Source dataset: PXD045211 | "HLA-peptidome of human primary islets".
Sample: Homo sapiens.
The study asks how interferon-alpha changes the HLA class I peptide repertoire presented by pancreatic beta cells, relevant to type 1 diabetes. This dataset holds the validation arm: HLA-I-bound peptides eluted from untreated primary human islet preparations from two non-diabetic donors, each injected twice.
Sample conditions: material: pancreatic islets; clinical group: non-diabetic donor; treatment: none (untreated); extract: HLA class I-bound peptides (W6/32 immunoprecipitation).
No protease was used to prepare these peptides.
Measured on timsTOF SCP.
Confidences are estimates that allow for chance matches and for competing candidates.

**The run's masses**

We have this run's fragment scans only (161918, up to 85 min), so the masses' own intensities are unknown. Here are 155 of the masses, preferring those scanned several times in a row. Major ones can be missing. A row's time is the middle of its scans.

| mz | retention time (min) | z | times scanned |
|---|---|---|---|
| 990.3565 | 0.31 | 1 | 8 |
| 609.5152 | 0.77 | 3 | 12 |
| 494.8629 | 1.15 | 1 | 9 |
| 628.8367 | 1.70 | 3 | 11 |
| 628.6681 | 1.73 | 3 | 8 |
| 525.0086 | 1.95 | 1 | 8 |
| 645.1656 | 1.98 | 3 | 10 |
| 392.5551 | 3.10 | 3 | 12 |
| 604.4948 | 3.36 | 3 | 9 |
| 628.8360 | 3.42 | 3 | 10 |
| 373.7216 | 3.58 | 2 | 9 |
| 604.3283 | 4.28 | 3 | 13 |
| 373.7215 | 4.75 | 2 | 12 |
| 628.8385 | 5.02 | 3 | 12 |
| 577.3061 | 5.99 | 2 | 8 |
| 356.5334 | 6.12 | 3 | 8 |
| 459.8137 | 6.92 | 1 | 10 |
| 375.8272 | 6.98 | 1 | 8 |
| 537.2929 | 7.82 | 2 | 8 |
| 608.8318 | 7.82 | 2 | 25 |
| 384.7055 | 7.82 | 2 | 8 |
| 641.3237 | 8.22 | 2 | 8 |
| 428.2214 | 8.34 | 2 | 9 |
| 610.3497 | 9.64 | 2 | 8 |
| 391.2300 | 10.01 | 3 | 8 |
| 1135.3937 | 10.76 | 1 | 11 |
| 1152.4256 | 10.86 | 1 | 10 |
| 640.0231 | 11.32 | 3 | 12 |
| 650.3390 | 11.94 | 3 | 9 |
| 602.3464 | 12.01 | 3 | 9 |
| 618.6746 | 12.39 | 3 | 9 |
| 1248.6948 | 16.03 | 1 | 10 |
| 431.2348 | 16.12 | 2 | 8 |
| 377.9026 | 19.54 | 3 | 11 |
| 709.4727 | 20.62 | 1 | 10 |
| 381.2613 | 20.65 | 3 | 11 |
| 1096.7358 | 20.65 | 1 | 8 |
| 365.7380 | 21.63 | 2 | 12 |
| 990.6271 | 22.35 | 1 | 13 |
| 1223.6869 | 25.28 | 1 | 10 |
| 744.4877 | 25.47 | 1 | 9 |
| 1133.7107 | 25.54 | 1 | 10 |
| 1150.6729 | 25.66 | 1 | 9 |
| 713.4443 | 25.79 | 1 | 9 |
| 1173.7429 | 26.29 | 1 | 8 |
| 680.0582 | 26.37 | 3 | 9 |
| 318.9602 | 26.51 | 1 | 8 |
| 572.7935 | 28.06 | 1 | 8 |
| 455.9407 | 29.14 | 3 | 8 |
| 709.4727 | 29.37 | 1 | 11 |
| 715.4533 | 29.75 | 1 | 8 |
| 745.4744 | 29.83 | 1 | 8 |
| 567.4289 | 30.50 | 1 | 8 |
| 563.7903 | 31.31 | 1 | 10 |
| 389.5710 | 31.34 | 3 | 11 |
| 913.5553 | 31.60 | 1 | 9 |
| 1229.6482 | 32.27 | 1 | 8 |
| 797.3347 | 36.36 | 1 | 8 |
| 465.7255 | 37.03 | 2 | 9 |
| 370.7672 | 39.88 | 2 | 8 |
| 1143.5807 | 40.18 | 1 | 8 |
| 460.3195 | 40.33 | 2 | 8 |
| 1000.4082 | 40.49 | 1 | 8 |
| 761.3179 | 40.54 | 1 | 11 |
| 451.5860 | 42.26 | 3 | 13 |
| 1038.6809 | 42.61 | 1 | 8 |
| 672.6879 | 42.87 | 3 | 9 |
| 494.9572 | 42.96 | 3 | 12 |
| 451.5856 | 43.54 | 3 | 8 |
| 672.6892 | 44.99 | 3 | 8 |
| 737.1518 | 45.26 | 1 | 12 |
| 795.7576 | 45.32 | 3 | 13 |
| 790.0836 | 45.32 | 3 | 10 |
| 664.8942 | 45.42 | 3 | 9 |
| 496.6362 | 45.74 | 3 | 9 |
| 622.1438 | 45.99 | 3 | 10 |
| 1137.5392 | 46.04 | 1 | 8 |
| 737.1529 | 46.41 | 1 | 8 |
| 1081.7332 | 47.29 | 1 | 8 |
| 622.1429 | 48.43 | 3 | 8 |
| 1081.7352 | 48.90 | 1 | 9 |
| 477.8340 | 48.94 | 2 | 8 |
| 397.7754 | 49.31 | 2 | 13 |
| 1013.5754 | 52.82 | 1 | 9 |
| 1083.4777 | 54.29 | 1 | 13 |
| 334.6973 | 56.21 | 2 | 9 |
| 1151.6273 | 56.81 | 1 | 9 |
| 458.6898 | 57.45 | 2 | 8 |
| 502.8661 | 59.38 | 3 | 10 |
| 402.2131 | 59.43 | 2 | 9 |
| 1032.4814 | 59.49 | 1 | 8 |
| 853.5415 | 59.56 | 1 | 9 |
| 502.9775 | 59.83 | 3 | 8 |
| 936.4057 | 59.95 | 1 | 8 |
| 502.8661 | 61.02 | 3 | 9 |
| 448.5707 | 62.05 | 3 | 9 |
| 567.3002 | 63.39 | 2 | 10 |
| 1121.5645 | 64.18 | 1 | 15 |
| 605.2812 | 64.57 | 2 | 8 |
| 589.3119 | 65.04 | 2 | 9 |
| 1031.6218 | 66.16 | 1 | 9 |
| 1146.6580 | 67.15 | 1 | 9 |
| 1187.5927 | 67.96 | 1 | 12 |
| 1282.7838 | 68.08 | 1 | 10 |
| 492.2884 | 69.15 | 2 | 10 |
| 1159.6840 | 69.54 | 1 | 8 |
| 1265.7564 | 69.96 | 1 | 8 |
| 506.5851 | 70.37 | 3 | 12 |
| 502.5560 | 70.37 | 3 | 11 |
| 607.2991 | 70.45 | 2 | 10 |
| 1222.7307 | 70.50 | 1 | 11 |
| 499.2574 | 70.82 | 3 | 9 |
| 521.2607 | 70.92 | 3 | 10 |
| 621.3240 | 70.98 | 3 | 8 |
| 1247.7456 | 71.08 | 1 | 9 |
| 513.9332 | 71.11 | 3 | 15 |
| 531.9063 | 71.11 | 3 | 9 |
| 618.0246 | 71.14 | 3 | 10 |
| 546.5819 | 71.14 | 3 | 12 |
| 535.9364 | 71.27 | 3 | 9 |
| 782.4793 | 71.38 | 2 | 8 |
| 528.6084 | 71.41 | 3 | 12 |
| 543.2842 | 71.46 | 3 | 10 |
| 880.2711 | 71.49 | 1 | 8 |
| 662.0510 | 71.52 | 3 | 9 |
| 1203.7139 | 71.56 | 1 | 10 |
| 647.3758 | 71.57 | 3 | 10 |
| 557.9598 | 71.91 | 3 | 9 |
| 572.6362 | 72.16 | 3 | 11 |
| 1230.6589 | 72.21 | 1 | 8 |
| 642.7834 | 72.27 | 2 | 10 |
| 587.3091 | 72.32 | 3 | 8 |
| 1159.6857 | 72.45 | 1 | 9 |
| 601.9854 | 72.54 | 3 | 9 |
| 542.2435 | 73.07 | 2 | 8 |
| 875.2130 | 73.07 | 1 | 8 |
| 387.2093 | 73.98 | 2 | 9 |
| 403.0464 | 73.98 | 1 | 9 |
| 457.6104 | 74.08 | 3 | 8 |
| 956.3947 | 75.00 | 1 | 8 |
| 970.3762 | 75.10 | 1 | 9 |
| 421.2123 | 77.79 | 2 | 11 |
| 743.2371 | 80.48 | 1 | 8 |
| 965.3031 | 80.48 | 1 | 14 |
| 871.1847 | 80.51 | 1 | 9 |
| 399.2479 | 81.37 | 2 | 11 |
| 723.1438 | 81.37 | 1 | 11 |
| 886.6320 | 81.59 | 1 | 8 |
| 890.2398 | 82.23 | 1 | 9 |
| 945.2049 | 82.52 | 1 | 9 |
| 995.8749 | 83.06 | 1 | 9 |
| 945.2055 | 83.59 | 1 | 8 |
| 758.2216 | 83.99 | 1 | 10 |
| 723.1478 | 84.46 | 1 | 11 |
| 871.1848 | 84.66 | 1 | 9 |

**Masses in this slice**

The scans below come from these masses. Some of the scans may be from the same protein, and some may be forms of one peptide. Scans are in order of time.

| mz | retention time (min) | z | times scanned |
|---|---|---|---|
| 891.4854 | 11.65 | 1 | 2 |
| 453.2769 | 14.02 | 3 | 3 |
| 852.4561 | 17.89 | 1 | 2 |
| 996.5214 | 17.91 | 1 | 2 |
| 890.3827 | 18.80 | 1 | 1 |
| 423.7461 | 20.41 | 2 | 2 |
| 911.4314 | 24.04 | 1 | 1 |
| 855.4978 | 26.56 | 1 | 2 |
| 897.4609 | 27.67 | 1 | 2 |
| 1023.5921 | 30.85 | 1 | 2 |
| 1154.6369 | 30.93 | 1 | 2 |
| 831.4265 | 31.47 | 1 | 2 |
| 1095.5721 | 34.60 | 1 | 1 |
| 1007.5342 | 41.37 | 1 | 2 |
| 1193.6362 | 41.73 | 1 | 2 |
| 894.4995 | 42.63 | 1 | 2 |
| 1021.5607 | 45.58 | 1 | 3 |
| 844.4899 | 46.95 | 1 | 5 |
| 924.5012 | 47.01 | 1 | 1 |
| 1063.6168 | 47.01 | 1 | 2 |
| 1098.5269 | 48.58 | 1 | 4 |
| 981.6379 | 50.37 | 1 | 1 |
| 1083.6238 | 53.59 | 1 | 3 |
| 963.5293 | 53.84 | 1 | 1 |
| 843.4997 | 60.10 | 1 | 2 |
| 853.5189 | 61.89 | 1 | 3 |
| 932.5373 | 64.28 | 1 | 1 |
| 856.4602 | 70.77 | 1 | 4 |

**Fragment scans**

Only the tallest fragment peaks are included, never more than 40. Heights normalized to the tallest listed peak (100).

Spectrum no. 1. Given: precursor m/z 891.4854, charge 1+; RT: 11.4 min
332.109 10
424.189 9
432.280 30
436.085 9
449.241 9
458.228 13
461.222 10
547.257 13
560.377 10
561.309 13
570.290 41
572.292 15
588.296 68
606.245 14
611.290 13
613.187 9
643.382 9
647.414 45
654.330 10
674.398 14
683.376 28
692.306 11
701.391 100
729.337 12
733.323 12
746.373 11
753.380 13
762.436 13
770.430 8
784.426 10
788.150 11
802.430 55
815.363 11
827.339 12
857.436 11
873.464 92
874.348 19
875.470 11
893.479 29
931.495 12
Best candidate: EDSKKLTA (99%)
Source protein: Putative Polycomb group protein ASXL2 (ASXL2, Q76L83)
Peak annotations:
  432.280 y4
  560.377 y5
  647.414 y6
  762.436 y7
  332.109 b3
  588.296 b5
  701.391 b6
  802.430 b7
  570.290 b5-H2O
  683.376 b6-H2O
  784.426 b7-H2O
  873.464 prec-H2O

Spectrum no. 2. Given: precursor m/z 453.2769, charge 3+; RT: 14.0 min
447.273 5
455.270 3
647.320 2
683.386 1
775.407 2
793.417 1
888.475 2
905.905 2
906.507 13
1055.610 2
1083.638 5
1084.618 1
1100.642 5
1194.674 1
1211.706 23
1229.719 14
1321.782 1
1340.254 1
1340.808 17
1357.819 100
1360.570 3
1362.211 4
Best candidate: RLQGVERIMKK (90%)
Source protein: Sentrin-specific protease 6 (SENP6, Q9GZR1)
Peak annotations:
  455.270 b4
  683.386 b6
  1083.638 b9
  1211.706 b10
  1194.674 b10-NH3
  1055.610 a9
  447.273 prec-H2O 3+
  1357.819 prec

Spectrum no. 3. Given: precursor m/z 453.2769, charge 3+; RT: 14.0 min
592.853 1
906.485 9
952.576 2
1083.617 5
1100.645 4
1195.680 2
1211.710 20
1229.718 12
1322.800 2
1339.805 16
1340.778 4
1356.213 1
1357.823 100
Best candidate: RLQGVERIMKK (90%)
Source protein: Sentrin-specific protease 6 (SENP6, Q9GZR1)
Peak annotations:
  952.576 b8
  1083.617 b9
  1211.710 b10
  592.853 y10-NH3 2+
  1357.823 prec

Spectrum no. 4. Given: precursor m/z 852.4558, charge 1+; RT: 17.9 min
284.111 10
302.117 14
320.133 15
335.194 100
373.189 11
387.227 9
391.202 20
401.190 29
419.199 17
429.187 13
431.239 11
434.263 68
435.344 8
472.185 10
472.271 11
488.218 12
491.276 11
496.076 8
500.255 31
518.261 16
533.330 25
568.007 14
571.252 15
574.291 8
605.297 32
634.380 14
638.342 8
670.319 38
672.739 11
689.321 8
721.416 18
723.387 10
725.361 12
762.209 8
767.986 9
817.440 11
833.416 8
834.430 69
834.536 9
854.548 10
Best candidate: MSTVVSTK (99%)
Source protein: Rapamycin-insensitive companion of mTOR (RICTOR, Q6R327)
Peak annotations:
  335.194 y3
  434.263 y4
  533.330 y5
  634.380 y6
  721.416 y7
  320.133 b3
  419.199 b4
  518.261 b5
  605.297 b6
  401.190 b4-H2O
  500.255 b5-H2O
  391.202 a4
  834.430 prec-H2O
  387.227 int(STVV)

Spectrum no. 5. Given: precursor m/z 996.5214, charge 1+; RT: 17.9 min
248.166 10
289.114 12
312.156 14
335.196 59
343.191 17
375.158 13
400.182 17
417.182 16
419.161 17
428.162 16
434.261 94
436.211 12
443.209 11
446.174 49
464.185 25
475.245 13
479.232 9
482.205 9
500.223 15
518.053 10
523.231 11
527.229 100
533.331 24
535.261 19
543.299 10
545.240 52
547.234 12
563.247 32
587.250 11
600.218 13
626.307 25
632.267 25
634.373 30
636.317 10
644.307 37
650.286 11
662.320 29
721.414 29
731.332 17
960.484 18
Relative to scan 4, the neutral mass is about 144.07 Da heavier. Shared peaks include scan 4's y3, y4, y5, y6 and y7. Moved by the same mass: that scan's b5 to 662.320 (b7 here).
Best candidate: GSMSTVVSTK (99%)
Source protein: Rapamycin-insensitive companion of mTOR (RICTOR, Q6R327)
Peak annotations:
  248.166 y2
  335.196 y3
  434.261 y4
  533.331 y5
  634.373 y6
  721.414 y7
  464.185 b5
  563.247 b6
  662.320 b7
  446.174 b5-H2O
  545.240 b6-H2O
  644.307 b7-H2O
  731.332 b8-H2O
  535.261 a6

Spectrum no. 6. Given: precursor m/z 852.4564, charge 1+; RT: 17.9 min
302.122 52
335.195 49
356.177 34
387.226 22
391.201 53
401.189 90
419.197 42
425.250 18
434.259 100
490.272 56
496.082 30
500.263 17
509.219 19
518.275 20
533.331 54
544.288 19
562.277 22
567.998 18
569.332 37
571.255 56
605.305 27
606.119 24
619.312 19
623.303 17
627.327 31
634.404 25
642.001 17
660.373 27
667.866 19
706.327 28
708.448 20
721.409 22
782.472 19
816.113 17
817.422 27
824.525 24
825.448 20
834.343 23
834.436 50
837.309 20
The same precursor as scan 4 and at about the same time. Shared peaks include scan 4's b4, b6, y3, y4, y5 and y7.
Best candidate: MSTVVSTK (99%)
Source protein: Rapamycin-insensitive companion of mTOR (RICTOR, Q6R327)
Peak annotations:
  335.195 y3
  434.259 y4
  533.331 y5
  721.409 y7
  419.197 b4
  518.275 b5
  605.305 b6
  706.327 b7
  401.189 b4-H2O
  500.263 b5-H2O
  391.201 a4
  490.272 a5
  834.436 prec-H2O
  387.226 int(STVV)

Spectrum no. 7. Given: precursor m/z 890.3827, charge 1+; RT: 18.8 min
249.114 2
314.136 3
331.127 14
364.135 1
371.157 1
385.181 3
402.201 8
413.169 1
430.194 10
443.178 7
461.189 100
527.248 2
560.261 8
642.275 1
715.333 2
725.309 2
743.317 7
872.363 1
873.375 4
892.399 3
Best candidate: SDQVPDTE (99%)
Source protein: Complement C3 (C3, P01024)
Peak annotations:
  249.114 y2
  364.135 y3
  461.189 y4
  560.261 y5
  331.127 b3
  430.194 b4
  527.248 b5
  642.275 b6
  743.317 b7
  443.178 y4-H2O
  413.169 b4-NH3
  725.309 b7-H2O
  402.201 a4
  715.333 a7
  872.363 prec-H2O
  314.136 int(PDT)

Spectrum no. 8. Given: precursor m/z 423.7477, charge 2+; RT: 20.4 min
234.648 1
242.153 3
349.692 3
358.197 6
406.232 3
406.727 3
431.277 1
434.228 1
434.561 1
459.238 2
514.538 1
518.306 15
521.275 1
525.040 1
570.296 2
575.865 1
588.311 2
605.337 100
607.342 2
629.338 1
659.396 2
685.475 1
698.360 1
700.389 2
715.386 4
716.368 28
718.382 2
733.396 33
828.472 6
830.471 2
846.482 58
Best candidate: IQSSGRAK (99%)
Source protein: Eukaryotic translation initiation factor 3 subunit C-like protein (EIF3CL, B5ME19) (or a close relative)
Peak annotations:
  431.277 y4
  518.306 y5
  605.337 y6
  733.396 y7
  242.153 b2
  629.338 b6
  588.311 y6-NH3
  715.386 y7-H2O
  716.368 y7-NH3
  358.197 y7-H2O 2+
  846.482 prec

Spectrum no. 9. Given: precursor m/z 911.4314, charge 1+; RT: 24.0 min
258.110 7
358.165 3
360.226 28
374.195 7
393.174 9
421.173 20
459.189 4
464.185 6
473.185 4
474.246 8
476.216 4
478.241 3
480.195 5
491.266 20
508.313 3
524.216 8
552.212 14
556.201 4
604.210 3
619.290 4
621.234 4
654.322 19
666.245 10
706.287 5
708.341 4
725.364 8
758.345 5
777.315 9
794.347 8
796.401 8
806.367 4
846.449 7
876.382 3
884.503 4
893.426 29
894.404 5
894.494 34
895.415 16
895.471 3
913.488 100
Best candidate: DAAYMNKV (99%)
Source protein: Keratin, type II cytoskeletal 6A (KRT6A, P02538) (or a close relative), a common contaminant
Peak annotations:
  360.226 y3
  491.266 y4
  654.322 y5
  725.364 y6
  796.401 y7
  258.110 b3
  421.173 b4
  552.212 b5
  666.245 b6
  794.347 b7
  474.246 y4-NH3
  708.341 y6-NH3
  777.315 b7-NH3
  393.174 a4
  524.216 a5
  893.426 prec-H2O
  894.404 prec-NH3
  480.195 int(AYMN)

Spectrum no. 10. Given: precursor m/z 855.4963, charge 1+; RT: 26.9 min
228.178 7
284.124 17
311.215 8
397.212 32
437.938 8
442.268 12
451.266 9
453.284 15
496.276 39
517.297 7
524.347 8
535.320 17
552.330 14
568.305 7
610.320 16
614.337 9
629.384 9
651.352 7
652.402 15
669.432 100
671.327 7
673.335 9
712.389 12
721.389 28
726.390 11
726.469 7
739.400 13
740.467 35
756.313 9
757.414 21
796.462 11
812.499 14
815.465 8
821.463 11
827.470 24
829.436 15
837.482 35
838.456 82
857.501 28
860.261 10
Best candidate: DAPIVNKV (98%)
Source protein: Fibronectin (FN1, P02751)
Peak annotations:
  669.432 y6
  740.467 y7
  284.124 b3
  397.212 b4
  496.276 b5
  610.320 b6
  442.268 y4-NH3
  652.402 y6-NH3
  721.389 b7-NH3
  837.482 prec-H2O

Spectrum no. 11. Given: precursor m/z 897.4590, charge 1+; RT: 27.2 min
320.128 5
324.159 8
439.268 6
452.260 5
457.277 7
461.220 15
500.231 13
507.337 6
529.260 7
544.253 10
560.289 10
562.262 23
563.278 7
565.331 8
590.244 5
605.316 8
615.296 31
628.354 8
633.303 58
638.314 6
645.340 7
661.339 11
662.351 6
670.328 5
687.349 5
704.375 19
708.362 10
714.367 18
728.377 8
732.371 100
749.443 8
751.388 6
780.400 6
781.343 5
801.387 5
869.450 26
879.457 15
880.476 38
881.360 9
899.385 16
Best candidate: SGMGKTAVF (99%)
Source protein: ATP-dependent RNA helicase DDX39A (DDX39A, O00148) (or a close relative)
Peak annotations:
  565.331 y5
  461.220 b5
  562.262 b6
  633.303 b7
  732.371 b8
  605.316 y6-NH3
  544.253 b6-H2O
  615.296 b7-H2O
  714.367 b8-H2O
  704.375 a8
  879.457 prec-H2O

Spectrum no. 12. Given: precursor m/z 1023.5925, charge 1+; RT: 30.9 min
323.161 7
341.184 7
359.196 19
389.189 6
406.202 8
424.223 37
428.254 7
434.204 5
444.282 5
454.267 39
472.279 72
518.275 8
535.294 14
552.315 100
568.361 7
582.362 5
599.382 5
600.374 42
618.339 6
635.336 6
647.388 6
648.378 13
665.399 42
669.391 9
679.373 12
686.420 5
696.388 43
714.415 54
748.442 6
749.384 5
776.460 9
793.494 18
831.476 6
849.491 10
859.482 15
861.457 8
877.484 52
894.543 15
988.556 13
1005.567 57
Best candidate: ETKIKNYK (99%)
Source protein: Cytochrome c oxidase subunit 6B1 (COX6B1, P14854)
Peak annotations:
  424.223 y3
  552.315 y4
  665.399 y5
  793.494 y6
  894.543 y7
  359.196 b3
  472.279 b4
  600.374 b5
  714.415 b6
  877.484 b7
  535.294 y4-NH3
  648.378 y5-NH3
  776.460 y6-NH3
  454.267 b4-H2O
  582.362 b5-H2O
  859.482 b7-H2O
  444.282 a4
  686.420 a6
  849.491 a7
  1005.567 prec-H2O

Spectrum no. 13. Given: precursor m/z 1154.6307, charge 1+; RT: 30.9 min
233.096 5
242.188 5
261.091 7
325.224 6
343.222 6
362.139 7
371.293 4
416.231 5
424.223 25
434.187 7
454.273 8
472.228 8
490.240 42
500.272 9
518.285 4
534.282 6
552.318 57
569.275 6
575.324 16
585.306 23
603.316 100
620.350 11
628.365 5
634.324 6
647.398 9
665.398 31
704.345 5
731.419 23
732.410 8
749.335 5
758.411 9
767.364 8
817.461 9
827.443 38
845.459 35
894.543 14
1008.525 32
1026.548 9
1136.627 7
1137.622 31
Against scan 12, the neutral mass is about 131.04 Da heavier. Shared peaks include scan 12's y3, y4, y5 and y7. Moved by the same mass: that scan's b3 to 490.240 (b4 here), b4 to 603.316 (b5 here), b5 to 731.419 (b6 here), b6 to 845.459 (b7 here), b7 to 1008.525 (b8 here).
Best candidate: METKIKNYK (99%)
Source protein: Cytochrome c oxidase subunit 6B1 (COX6B1, P14854)
Peak annotations:
  424.223 y3
  552.318 y4
  665.398 y5
  894.543 y7
  261.091 b2
  362.139 b3
  490.240 b4
  603.316 b5
  731.419 b6
  845.459 b7
  1008.525 b8
  472.228 b4-H2O
  585.306 b5-H2O
  827.443 b7-H2O
  233.096 a2
  575.324 a5
  817.461 a7
  1136.627 prec-H2O
  242.188 int(KI)
  732.410 b6 M+1

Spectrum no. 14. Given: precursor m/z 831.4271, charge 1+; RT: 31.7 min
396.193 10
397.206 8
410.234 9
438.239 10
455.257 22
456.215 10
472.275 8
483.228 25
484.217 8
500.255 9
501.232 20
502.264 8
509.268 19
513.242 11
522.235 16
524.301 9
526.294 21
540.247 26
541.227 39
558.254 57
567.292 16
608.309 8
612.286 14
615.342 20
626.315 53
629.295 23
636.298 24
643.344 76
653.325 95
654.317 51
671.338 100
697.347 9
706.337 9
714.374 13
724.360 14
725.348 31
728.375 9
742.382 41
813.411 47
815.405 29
Best candidate: SELGNGIAA (99%)
Source protein: ADP-ribosylhydrolase ARH3 (ADPRS, Q9NX46)
Peak annotations:
  502.264 y6
  615.342 y7
  501.232 b5
  558.254 b6
  671.338 b7
  742.382 b8
  540.247 b6-H2O
  541.227 b6-NH3
  653.325 b7-H2O
  654.317 b7-NH3
  724.360 b8-H2O
  725.348 b8-NH3
  643.344 a7
  714.374 a8
  813.411 prec-H2O

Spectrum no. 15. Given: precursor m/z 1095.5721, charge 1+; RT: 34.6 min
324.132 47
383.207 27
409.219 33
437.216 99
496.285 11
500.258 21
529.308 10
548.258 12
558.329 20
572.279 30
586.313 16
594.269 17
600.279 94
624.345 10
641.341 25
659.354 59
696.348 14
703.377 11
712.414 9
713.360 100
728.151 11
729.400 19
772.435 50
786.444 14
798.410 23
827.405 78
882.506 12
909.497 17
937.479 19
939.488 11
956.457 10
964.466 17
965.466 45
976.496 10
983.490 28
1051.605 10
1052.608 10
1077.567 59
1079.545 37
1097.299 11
Best candidate: DAHIYLNHI (99%)
Source protein: Thymidylate synthase (TYMS, P04818)
Peak annotations:
  383.207 y3
  496.285 y4
  659.354 y5
  772.435 y6
  909.497 y7
  324.132 b3
  437.216 b4
  600.279 b5
  713.360 b6
  827.405 b7
  964.466 b8
  409.219 a4
  572.279 a5

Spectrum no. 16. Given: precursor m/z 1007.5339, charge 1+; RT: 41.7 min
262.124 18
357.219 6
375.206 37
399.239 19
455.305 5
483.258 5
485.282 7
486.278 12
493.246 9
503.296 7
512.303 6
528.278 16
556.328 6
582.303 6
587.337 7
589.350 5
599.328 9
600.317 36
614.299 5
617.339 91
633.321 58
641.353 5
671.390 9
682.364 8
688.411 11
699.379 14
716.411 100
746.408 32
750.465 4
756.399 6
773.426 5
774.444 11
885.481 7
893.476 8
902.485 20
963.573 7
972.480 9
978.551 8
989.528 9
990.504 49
Best candidate: NFLKNVGES (99%)
Source protein: Sequestosome-1 (SQSTM1, Q13501)
Peak annotations:
  633.321 y6
  746.408 y7
  893.476 y8
  262.124 b2
  375.206 b3
  503.296 b4
  617.339 b5
  716.411 b6
  773.426 b7
  902.485 b8
  485.282 b4-H2O
  486.278 b4-NH3
  599.328 b5-H2O
  600.317 b5-NH3
  699.379 b6-NH3
  756.399 b7-NH3
  885.481 b8-NH3
  589.350 a5
  688.411 a6
  989.528 prec-H2O
  990.504 prec-NH3
  399.239 int(KNVG)
  455.305 int(LKNV)

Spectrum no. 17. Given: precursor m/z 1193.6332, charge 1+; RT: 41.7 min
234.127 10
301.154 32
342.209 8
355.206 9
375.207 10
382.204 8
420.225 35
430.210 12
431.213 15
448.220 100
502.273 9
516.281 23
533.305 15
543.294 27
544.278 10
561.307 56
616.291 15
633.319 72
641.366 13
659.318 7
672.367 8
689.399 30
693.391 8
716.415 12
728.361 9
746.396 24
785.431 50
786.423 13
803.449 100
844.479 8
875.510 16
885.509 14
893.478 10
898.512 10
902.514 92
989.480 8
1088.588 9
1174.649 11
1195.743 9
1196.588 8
Against scan 16, this peptide measures about 186.10 Da heavier. The peaks in common include scan 16's y6, y7 and y8. Shifted by that mass: that scan's b2 to 448.220 (b4 here), b3 to 561.307 (b5 here), b4 to 689.399 (b6 here), b5 to 803.449 (b7 here), b6 to 902.514 (b8 here).
Best candidate: SVNFLKNVGES (99%)
Source protein: Sequestosome-1 (SQSTM1, Q13501)
Peak annotations:
  633.319 y6
  746.396 y7
  893.478 y8
  301.154 b3
  448.220 b4
  561.307 b5
  689.399 b6
  803.449 b7
  902.514 b8
  1088.588 b10
  616.291 y6-NH3
  543.294 b5-H2O
  544.278 b5-NH3
  672.367 b6-NH3
  785.431 b7-H2O
  786.423 b7-NH3
  885.509 b8-NH3
  420.225 a4
  533.305 a5
  375.207 int(NFL)

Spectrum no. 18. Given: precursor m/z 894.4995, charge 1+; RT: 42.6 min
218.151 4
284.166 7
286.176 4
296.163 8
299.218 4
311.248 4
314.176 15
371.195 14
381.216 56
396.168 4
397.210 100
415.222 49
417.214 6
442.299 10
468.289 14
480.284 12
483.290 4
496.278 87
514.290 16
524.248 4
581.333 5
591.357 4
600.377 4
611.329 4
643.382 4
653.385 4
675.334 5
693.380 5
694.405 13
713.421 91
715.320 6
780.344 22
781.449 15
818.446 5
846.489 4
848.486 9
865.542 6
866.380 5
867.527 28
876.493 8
Best candidate: [Acetyl]-ASLTVKAY (99%)
Source protein: Sequestosome-1 (SQSTM1, Q13501)
Peak annotations:
  381.216 y3
  480.284 y4
  581.333 y5
  781.449 y7
  314.176 b3
  415.222 b4
  514.290 b5
  713.421 b7
  397.210 b4-H2O
  496.278 b5-H2O
  286.176 a3
  876.493 prec-H2O
  442.299 int(LTVK)

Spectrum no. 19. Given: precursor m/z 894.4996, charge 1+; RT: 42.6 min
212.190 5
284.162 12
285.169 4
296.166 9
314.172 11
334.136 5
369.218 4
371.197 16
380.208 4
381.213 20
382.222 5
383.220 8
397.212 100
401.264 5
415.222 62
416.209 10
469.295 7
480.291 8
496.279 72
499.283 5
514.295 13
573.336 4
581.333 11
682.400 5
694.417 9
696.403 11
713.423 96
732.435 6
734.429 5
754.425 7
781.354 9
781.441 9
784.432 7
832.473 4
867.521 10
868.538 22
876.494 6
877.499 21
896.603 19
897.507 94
The same precursor as scan 18 and at about the same time. Recurring here: that scan's b3, b4, b5, b7, y3, y4, y5 and y7.
Best candidate: [Acetyl]-ASLTVKAY (99%)
Source protein: Sequestosome-1 (SQSTM1, Q13501)
Peak annotations:
  381.213 y3
  480.291 y4
  581.333 y5
  694.417 y6
  781.441 y7
  314.172 b3
  415.222 b4
  514.295 b5
  713.423 b7
  397.212 b4-H2O
  496.279 b5-H2O
  696.403 b7-NH3
  876.494 prec-H2O
  382.222 y3 M+1

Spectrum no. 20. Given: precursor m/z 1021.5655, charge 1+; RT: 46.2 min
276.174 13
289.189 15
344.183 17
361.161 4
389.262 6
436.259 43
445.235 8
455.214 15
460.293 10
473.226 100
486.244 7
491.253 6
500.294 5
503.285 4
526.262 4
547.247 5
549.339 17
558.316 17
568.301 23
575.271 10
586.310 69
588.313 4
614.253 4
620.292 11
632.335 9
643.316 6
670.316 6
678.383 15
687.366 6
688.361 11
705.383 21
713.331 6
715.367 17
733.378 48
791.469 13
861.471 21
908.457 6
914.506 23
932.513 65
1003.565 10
Best candidate: TELELFKAA (99%)
Source protein: Kelch-like protein 9 (KLHL9, Q9P2J3)
Peak annotations:
  289.189 y3
  436.259 y4
  549.339 y5
  678.383 y6
  791.469 y7
  344.183 b3
  473.226 b4
  586.310 b5
  733.378 b6
  861.471 b7
  932.513 b8
  455.214 b4-H2O
  568.301 b5-H2O
  715.367 b6-H2O
  914.506 b8-H2O
  445.235 a4
  558.316 a5
  705.383 a6
  276.174 int(FK)
  389.262 int(LFK)
  460.293 int(LFKA)
  503.285 int(LELF)

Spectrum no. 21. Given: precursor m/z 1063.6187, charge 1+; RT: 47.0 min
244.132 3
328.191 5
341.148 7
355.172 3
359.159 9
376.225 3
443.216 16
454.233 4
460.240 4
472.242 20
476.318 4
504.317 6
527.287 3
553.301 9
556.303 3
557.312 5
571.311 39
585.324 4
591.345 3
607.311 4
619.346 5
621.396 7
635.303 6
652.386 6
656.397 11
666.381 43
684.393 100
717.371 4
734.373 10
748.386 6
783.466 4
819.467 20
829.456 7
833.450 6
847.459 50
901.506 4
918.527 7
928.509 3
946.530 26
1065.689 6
Best candidate: VLDDKLYVV (99%)
Source protein: Kelch-like protein 5 (KLHL5, Q96PQ7)
Peak annotations:
  621.396 y5
  328.191 b3
  443.216 b4
  571.311 b5
  684.393 b6
  847.459 b7
  946.530 b8
  833.450 y7-H2O
  553.301 b5-H2O
  666.381 b6-H2O
  829.456 b7-H2O
  928.509 b8-H2O
  656.397 a6
  819.467 a7
  918.527 a8
  244.132 int(DK)
  359.159 int(DDK)
  376.225 int(LYV)
  472.242 int(LDDK)
  504.317 int(KLYV)

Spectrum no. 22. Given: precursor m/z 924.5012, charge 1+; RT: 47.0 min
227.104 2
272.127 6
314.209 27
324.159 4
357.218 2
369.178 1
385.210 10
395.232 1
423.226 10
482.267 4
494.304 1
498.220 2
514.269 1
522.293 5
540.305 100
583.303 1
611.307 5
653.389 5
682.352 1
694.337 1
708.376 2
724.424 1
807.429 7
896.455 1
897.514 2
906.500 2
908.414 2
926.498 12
Best candidate: AEAIPEPVV (99%)
Source protein: E3 ubiquitin-protein ligase Jade-2 (JADE2, Q9NQC1)
Peak annotations:
  314.209 y3
  540.305 y5
  653.389 y6
  724.424 y7
  272.127 b3
  385.210 b4
  482.267 b5
  611.307 b6
  807.429 b8
  522.293 y5-H2O
  357.218 a4
  583.303 a6
  906.500 prec-H2O
  227.104 int(PE)
  324.159 int(PEP)
  423.226 int(PEPV)

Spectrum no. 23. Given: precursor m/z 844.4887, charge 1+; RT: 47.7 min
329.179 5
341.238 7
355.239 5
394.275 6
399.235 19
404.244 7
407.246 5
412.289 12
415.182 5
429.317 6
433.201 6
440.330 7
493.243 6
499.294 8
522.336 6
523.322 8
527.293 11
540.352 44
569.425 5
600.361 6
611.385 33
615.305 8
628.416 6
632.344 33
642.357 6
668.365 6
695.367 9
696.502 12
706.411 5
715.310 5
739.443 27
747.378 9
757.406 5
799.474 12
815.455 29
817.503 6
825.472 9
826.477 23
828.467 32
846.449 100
Best candidate: VLKAQAQS (99%)
Source protein: Large ribosomal subunit protein eL34 (RPL34, P49207)
Peak annotations:
  433.201 y4
  632.344 y6
  412.289 b4
  540.352 b5
  611.385 b6
  739.443 b7
  615.305 y6-NH3
  394.275 b4-H2O
  522.336 b5-H2O
  523.322 b5-NH3
  826.477 prec-H2O
  399.235 int(KAQA)

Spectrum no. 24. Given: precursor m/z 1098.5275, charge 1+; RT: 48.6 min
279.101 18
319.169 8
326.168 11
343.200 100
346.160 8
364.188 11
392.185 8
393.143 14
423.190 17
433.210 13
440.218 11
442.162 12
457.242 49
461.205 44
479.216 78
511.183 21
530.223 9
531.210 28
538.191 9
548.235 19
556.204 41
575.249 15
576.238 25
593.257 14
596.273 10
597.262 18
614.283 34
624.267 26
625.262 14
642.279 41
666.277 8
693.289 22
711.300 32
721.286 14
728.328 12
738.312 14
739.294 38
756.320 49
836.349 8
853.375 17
Best candidate: SLYDYNPNL (99%)
Source protein: Eukaryotic translation initiation factor 3 subunit C-like protein (EIF3CL, B5ME19) (or a close relative)
Peak annotations:
  343.200 y3
  457.242 y4
  364.188 b3
  479.216 b4
  642.279 b5
  756.320 b6
  853.375 b7
  440.218 y4-NH3
  461.205 b4-H2O
  624.267 b5-H2O
  738.312 b6-H2O
  739.294 b6-NH3
  836.349 b7-NH3
  614.283 a5
  728.328 a6
  279.101 int(YD)
  392.185 int(LYD)
  393.143 int(DYN)
  442.162 int(YDY)
  556.204 int(YDYN)
  625.262 b5-H2O M+1

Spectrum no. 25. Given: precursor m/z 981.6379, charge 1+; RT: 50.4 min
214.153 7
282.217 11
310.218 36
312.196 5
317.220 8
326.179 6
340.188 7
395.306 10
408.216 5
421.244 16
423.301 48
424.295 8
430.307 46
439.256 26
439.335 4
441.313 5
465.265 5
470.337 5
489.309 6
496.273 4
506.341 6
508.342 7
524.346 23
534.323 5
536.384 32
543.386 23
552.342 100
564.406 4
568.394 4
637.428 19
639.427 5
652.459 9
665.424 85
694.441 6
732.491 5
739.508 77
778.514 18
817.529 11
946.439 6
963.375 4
Best candidate: LEPVLLLGK (98%)
Source protein: Small ribosomal subunit protein uS9 (RPS16, P62249)
Peak annotations:
  317.220 y3
  430.307 y4
  543.386 y5
  739.508 y7
  340.188 b3
  439.256 b4
  552.342 b5
  665.424 b6
  778.514 b7
  421.244 b4-H2O
  534.323 b5-H2O
  817.529 b8-H2O
  312.196 a3
  524.346 a5
  637.428 a6
  310.218 int(PVL)
  423.301 int(PVLL)
  439.335 int(VLLL)
  536.384 int(PVLLL)

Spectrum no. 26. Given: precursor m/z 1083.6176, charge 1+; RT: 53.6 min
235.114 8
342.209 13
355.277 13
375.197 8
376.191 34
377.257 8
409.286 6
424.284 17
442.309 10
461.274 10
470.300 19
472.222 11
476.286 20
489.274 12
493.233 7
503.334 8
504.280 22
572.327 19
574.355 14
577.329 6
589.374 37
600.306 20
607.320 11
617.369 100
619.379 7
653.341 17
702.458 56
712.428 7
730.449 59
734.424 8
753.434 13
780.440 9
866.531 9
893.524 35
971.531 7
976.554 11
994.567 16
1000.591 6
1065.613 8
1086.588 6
Best candidate: KIIDFIYTA (99%)
Source protein: Kelch-like protein 9 (KLHL9, Q9P2J3) (or a close relative)
Peak annotations:
  355.277 b3
  470.300 b4
  617.369 b5
  730.449 b6
  893.524 b7
  994.567 b8
  712.428 b6-H2O
  976.554 b8-H2O
  442.309 a4
  589.374 a5
  702.458 a6
  1065.613 prec-H2O
  342.209 int(IID)
  376.191 int(IDF)
  489.274 int(IIDF)

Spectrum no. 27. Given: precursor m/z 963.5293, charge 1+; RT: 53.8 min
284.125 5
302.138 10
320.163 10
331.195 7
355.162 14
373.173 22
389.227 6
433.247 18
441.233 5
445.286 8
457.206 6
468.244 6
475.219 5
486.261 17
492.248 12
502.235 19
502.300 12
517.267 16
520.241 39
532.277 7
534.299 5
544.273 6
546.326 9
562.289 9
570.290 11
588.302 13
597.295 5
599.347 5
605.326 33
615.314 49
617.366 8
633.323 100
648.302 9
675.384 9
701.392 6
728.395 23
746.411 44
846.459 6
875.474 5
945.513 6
Best candidate: AETAFLIQA (95%)
Source protein: Pancreatic lipase-related protein 2 (PNLIPRP2, P54317)
Peak annotations:
  331.195 y3
  302.138 b3
  373.173 b4
  520.241 b5
  633.323 b6
  746.411 b7
  355.162 b4-H2O
  502.235 b5-H2O
  615.314 b6-H2O
  728.395 b7-H2O
  492.248 a5
  605.326 a6
  945.513 prec-H2O
  320.163 int(TAF)
  433.247 int(TAFL)
  445.286 int(AFLI)
  502.300 int(FLIQ)

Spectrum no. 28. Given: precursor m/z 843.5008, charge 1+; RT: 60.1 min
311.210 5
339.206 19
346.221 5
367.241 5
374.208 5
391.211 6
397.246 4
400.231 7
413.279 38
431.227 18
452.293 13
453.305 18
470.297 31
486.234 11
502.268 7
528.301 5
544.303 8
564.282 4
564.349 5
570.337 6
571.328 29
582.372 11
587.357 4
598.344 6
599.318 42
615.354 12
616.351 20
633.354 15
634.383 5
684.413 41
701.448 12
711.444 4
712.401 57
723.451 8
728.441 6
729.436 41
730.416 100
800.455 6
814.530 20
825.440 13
Best candidate: LPYGPALI (95%)
Source protein: Ribosome quality control complex subunit NEMF (NEMF, O60524)
Peak annotations:
  413.279 y4
  470.297 y5
  633.354 y6
  730.416 y7
  374.208 b3
  431.227 b4
  599.318 b6
  712.401 b7
  346.221 a3
  571.328 a6
  684.413 a7
  339.206 int(GPAL)
  486.234 int(PYGPA)

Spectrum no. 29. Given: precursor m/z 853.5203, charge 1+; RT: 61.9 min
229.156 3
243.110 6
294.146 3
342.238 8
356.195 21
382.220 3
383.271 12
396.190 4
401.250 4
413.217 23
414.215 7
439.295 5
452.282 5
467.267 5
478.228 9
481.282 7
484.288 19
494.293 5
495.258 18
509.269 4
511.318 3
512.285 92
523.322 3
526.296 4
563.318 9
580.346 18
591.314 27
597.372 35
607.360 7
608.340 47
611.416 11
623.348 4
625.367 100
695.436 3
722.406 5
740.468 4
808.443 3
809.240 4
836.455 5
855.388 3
Best candidate: NQLGVLPL (99%)
Source protein: Complement C3 (C3, P01024)
Peak annotations:
  229.156 y2
  342.238 y3
  611.416 y6
  243.110 b2
  356.195 b3
  413.217 b4
  512.285 b5
  625.367 b6
  396.190 b4-NH3
  495.258 b5-NH3
  607.360 b6-H2O
  608.340 b6-NH3
  484.288 a5
  597.372 a6
  383.271 int(LGVL)
  414.215 b4 M+1

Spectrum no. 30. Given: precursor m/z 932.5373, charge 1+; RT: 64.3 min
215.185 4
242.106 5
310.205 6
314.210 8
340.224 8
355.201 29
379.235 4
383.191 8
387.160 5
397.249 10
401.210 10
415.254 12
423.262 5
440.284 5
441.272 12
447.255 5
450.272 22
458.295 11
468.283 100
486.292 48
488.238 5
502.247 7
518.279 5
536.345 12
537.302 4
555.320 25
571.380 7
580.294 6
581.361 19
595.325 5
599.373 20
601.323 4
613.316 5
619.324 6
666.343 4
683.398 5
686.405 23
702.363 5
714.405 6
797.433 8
Best candidate: SLLTAISEV (99%)
Source protein: RPA-related protein RADX (RADX, Q6NSI4)
Peak annotations:
  518.279 y5
  619.324 y6
  314.210 b3
  415.254 b4
  486.292 b5
  599.373 b6
  686.405 b7
  601.323 y6-H2O
  714.405 y7-H2O
  397.249 b4-H2O
  468.283 b5-H2O
  581.361 b6-H2O
  797.433 b8-H2O
  458.295 a5
  571.380 a6

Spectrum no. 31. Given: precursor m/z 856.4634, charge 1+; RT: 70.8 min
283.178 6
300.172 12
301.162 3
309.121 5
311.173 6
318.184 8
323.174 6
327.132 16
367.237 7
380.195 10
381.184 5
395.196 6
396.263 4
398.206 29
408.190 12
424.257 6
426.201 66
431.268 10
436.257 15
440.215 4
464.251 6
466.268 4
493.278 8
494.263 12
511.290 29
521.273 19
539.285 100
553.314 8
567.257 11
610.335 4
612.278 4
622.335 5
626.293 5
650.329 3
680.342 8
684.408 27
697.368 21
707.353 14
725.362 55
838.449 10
Best candidate: DGPGVLWI (99%)
Source protein: Schlafen family member 5 (SLFN5, Q08AF3)
Peak annotations:
  318.184 y2
  431.268 y3
  684.408 y6
  327.132 b4
  426.201 b5
  539.285 b6
  725.362 b7
  300.172 y2-H2O
  309.121 b4-H2O
  408.190 b5-H2O
  521.273 b6-H2O
  707.353 b7-H2O
  398.206 a5
  511.290 a6
  697.368 a7
  838.449 prec-H2O
  311.173 int(GPGV)
  367.237 int(PGVL)
  553.314 int(PGVLW)

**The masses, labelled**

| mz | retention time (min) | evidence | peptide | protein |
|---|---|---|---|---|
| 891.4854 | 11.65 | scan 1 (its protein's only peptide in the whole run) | EDSKKLTA | ASXL2 (rests on one peptide) |
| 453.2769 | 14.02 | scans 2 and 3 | RLQGVERIMKK | SENP6 |
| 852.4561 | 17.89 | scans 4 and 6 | MSTVVSTK | RICTOR |
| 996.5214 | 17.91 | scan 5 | GSMSTVVSTK | RICTOR |
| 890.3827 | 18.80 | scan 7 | SDQVPDTE | C3 |
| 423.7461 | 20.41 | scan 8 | IQSSGRAK | EIF3CL (or a close relative) |
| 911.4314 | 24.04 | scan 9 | DAAYMNKV | KRT6A (or a close relative), a contaminant |
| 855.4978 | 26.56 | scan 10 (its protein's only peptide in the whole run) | DAPIVNKV | FN1 (rests on one peptide) |
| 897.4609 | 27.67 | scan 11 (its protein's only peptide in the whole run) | SGMGKTAVF | DDX39A (or a close relative) (rests on one peptide) |
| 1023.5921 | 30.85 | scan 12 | ETKIKNYK | COX6B1 |
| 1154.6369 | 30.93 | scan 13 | METKIKNYK | COX6B1 |
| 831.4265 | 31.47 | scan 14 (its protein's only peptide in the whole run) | SELGNGIAA | ADPRS (rests on one peptide) |
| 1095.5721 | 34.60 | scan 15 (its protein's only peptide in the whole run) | DAHIYLNHI | TYMS (rests on one peptide) |
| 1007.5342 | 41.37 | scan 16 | NFLKNVGES | SQSTM1 |
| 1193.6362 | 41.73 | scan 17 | SVNFLKNVGES | SQSTM1 |
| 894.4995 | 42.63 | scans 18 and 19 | [Acetyl]-ASLTVKAY | SQSTM1 |
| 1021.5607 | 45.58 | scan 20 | TELELFKAA | KLHL9 |
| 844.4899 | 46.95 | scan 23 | VLKAQAQS | RPL34 |
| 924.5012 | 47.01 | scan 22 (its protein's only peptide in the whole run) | AEAIPEPVV | JADE2 (rests on one peptide) |
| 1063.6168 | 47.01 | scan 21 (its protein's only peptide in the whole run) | VLDDKLYVV | KLHL5 (rests on one peptide) |
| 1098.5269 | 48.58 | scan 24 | SLYDYNPNL | EIF3CL (or a close relative) |
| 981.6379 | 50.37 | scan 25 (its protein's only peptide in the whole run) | LEPVLLLGK | RPS16 (rests on one peptide) |
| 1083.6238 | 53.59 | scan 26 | KIIDFIYTA | KLHL9 (or a close relative) |
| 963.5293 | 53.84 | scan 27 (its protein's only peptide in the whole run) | AETAFLIQA | PNLIPRP2 (rests on one peptide) |
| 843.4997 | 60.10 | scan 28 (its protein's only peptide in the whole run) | LPYGPALI | NEMF (rests on one peptide) |
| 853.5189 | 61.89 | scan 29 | NQLGVLPL | C3 |
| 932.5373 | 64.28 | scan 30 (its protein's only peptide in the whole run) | SLLTAISEV | RADX (rests on one peptide) |
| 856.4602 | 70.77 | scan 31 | DGPGVLWI | SLFN5 |

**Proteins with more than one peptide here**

- Scans 4, 5 and 6: 2 peptides of Rapamycin-insensitive companion of mTOR (RICTOR, Q6R327). These scans cover residues 1253-1262 of its 1708 residues.
- Scans 7 and 29: 2 peptides of Complement C3 (C3, P01024). These scans cover residues 184-191 and 968-975 of its 1663 residues.
- Scans 8 and 24: 2 peptides of Eukaryotic translation initiation factor 3 subunit C-like protein (EIF3CL, B5ME19). These scans cover residues 382-390 and 637-644 of its 914 residues. Each could also come from a close relative.
- Scans 12 and 13: 2 peptides of Cytochrome c oxidase subunit 6B1 (COX6B1, P14854). These scans cover residues 5-13 of its 86 residues.
- Scans 16, 17, 18 and 19: 3 peptides of Sequestosome-1 (SQSTM1, Q13501). These scans cover residues 2-9 and 233-243 of its 440 residues.
- Scans 20 and 26: 2 peptides of Kelch-like protein 9 (KLHL9, Q9P2J3). These scans cover residues 105-113 and 211-219 of its 617 residues. 1 of the peptides could also come from a close relative.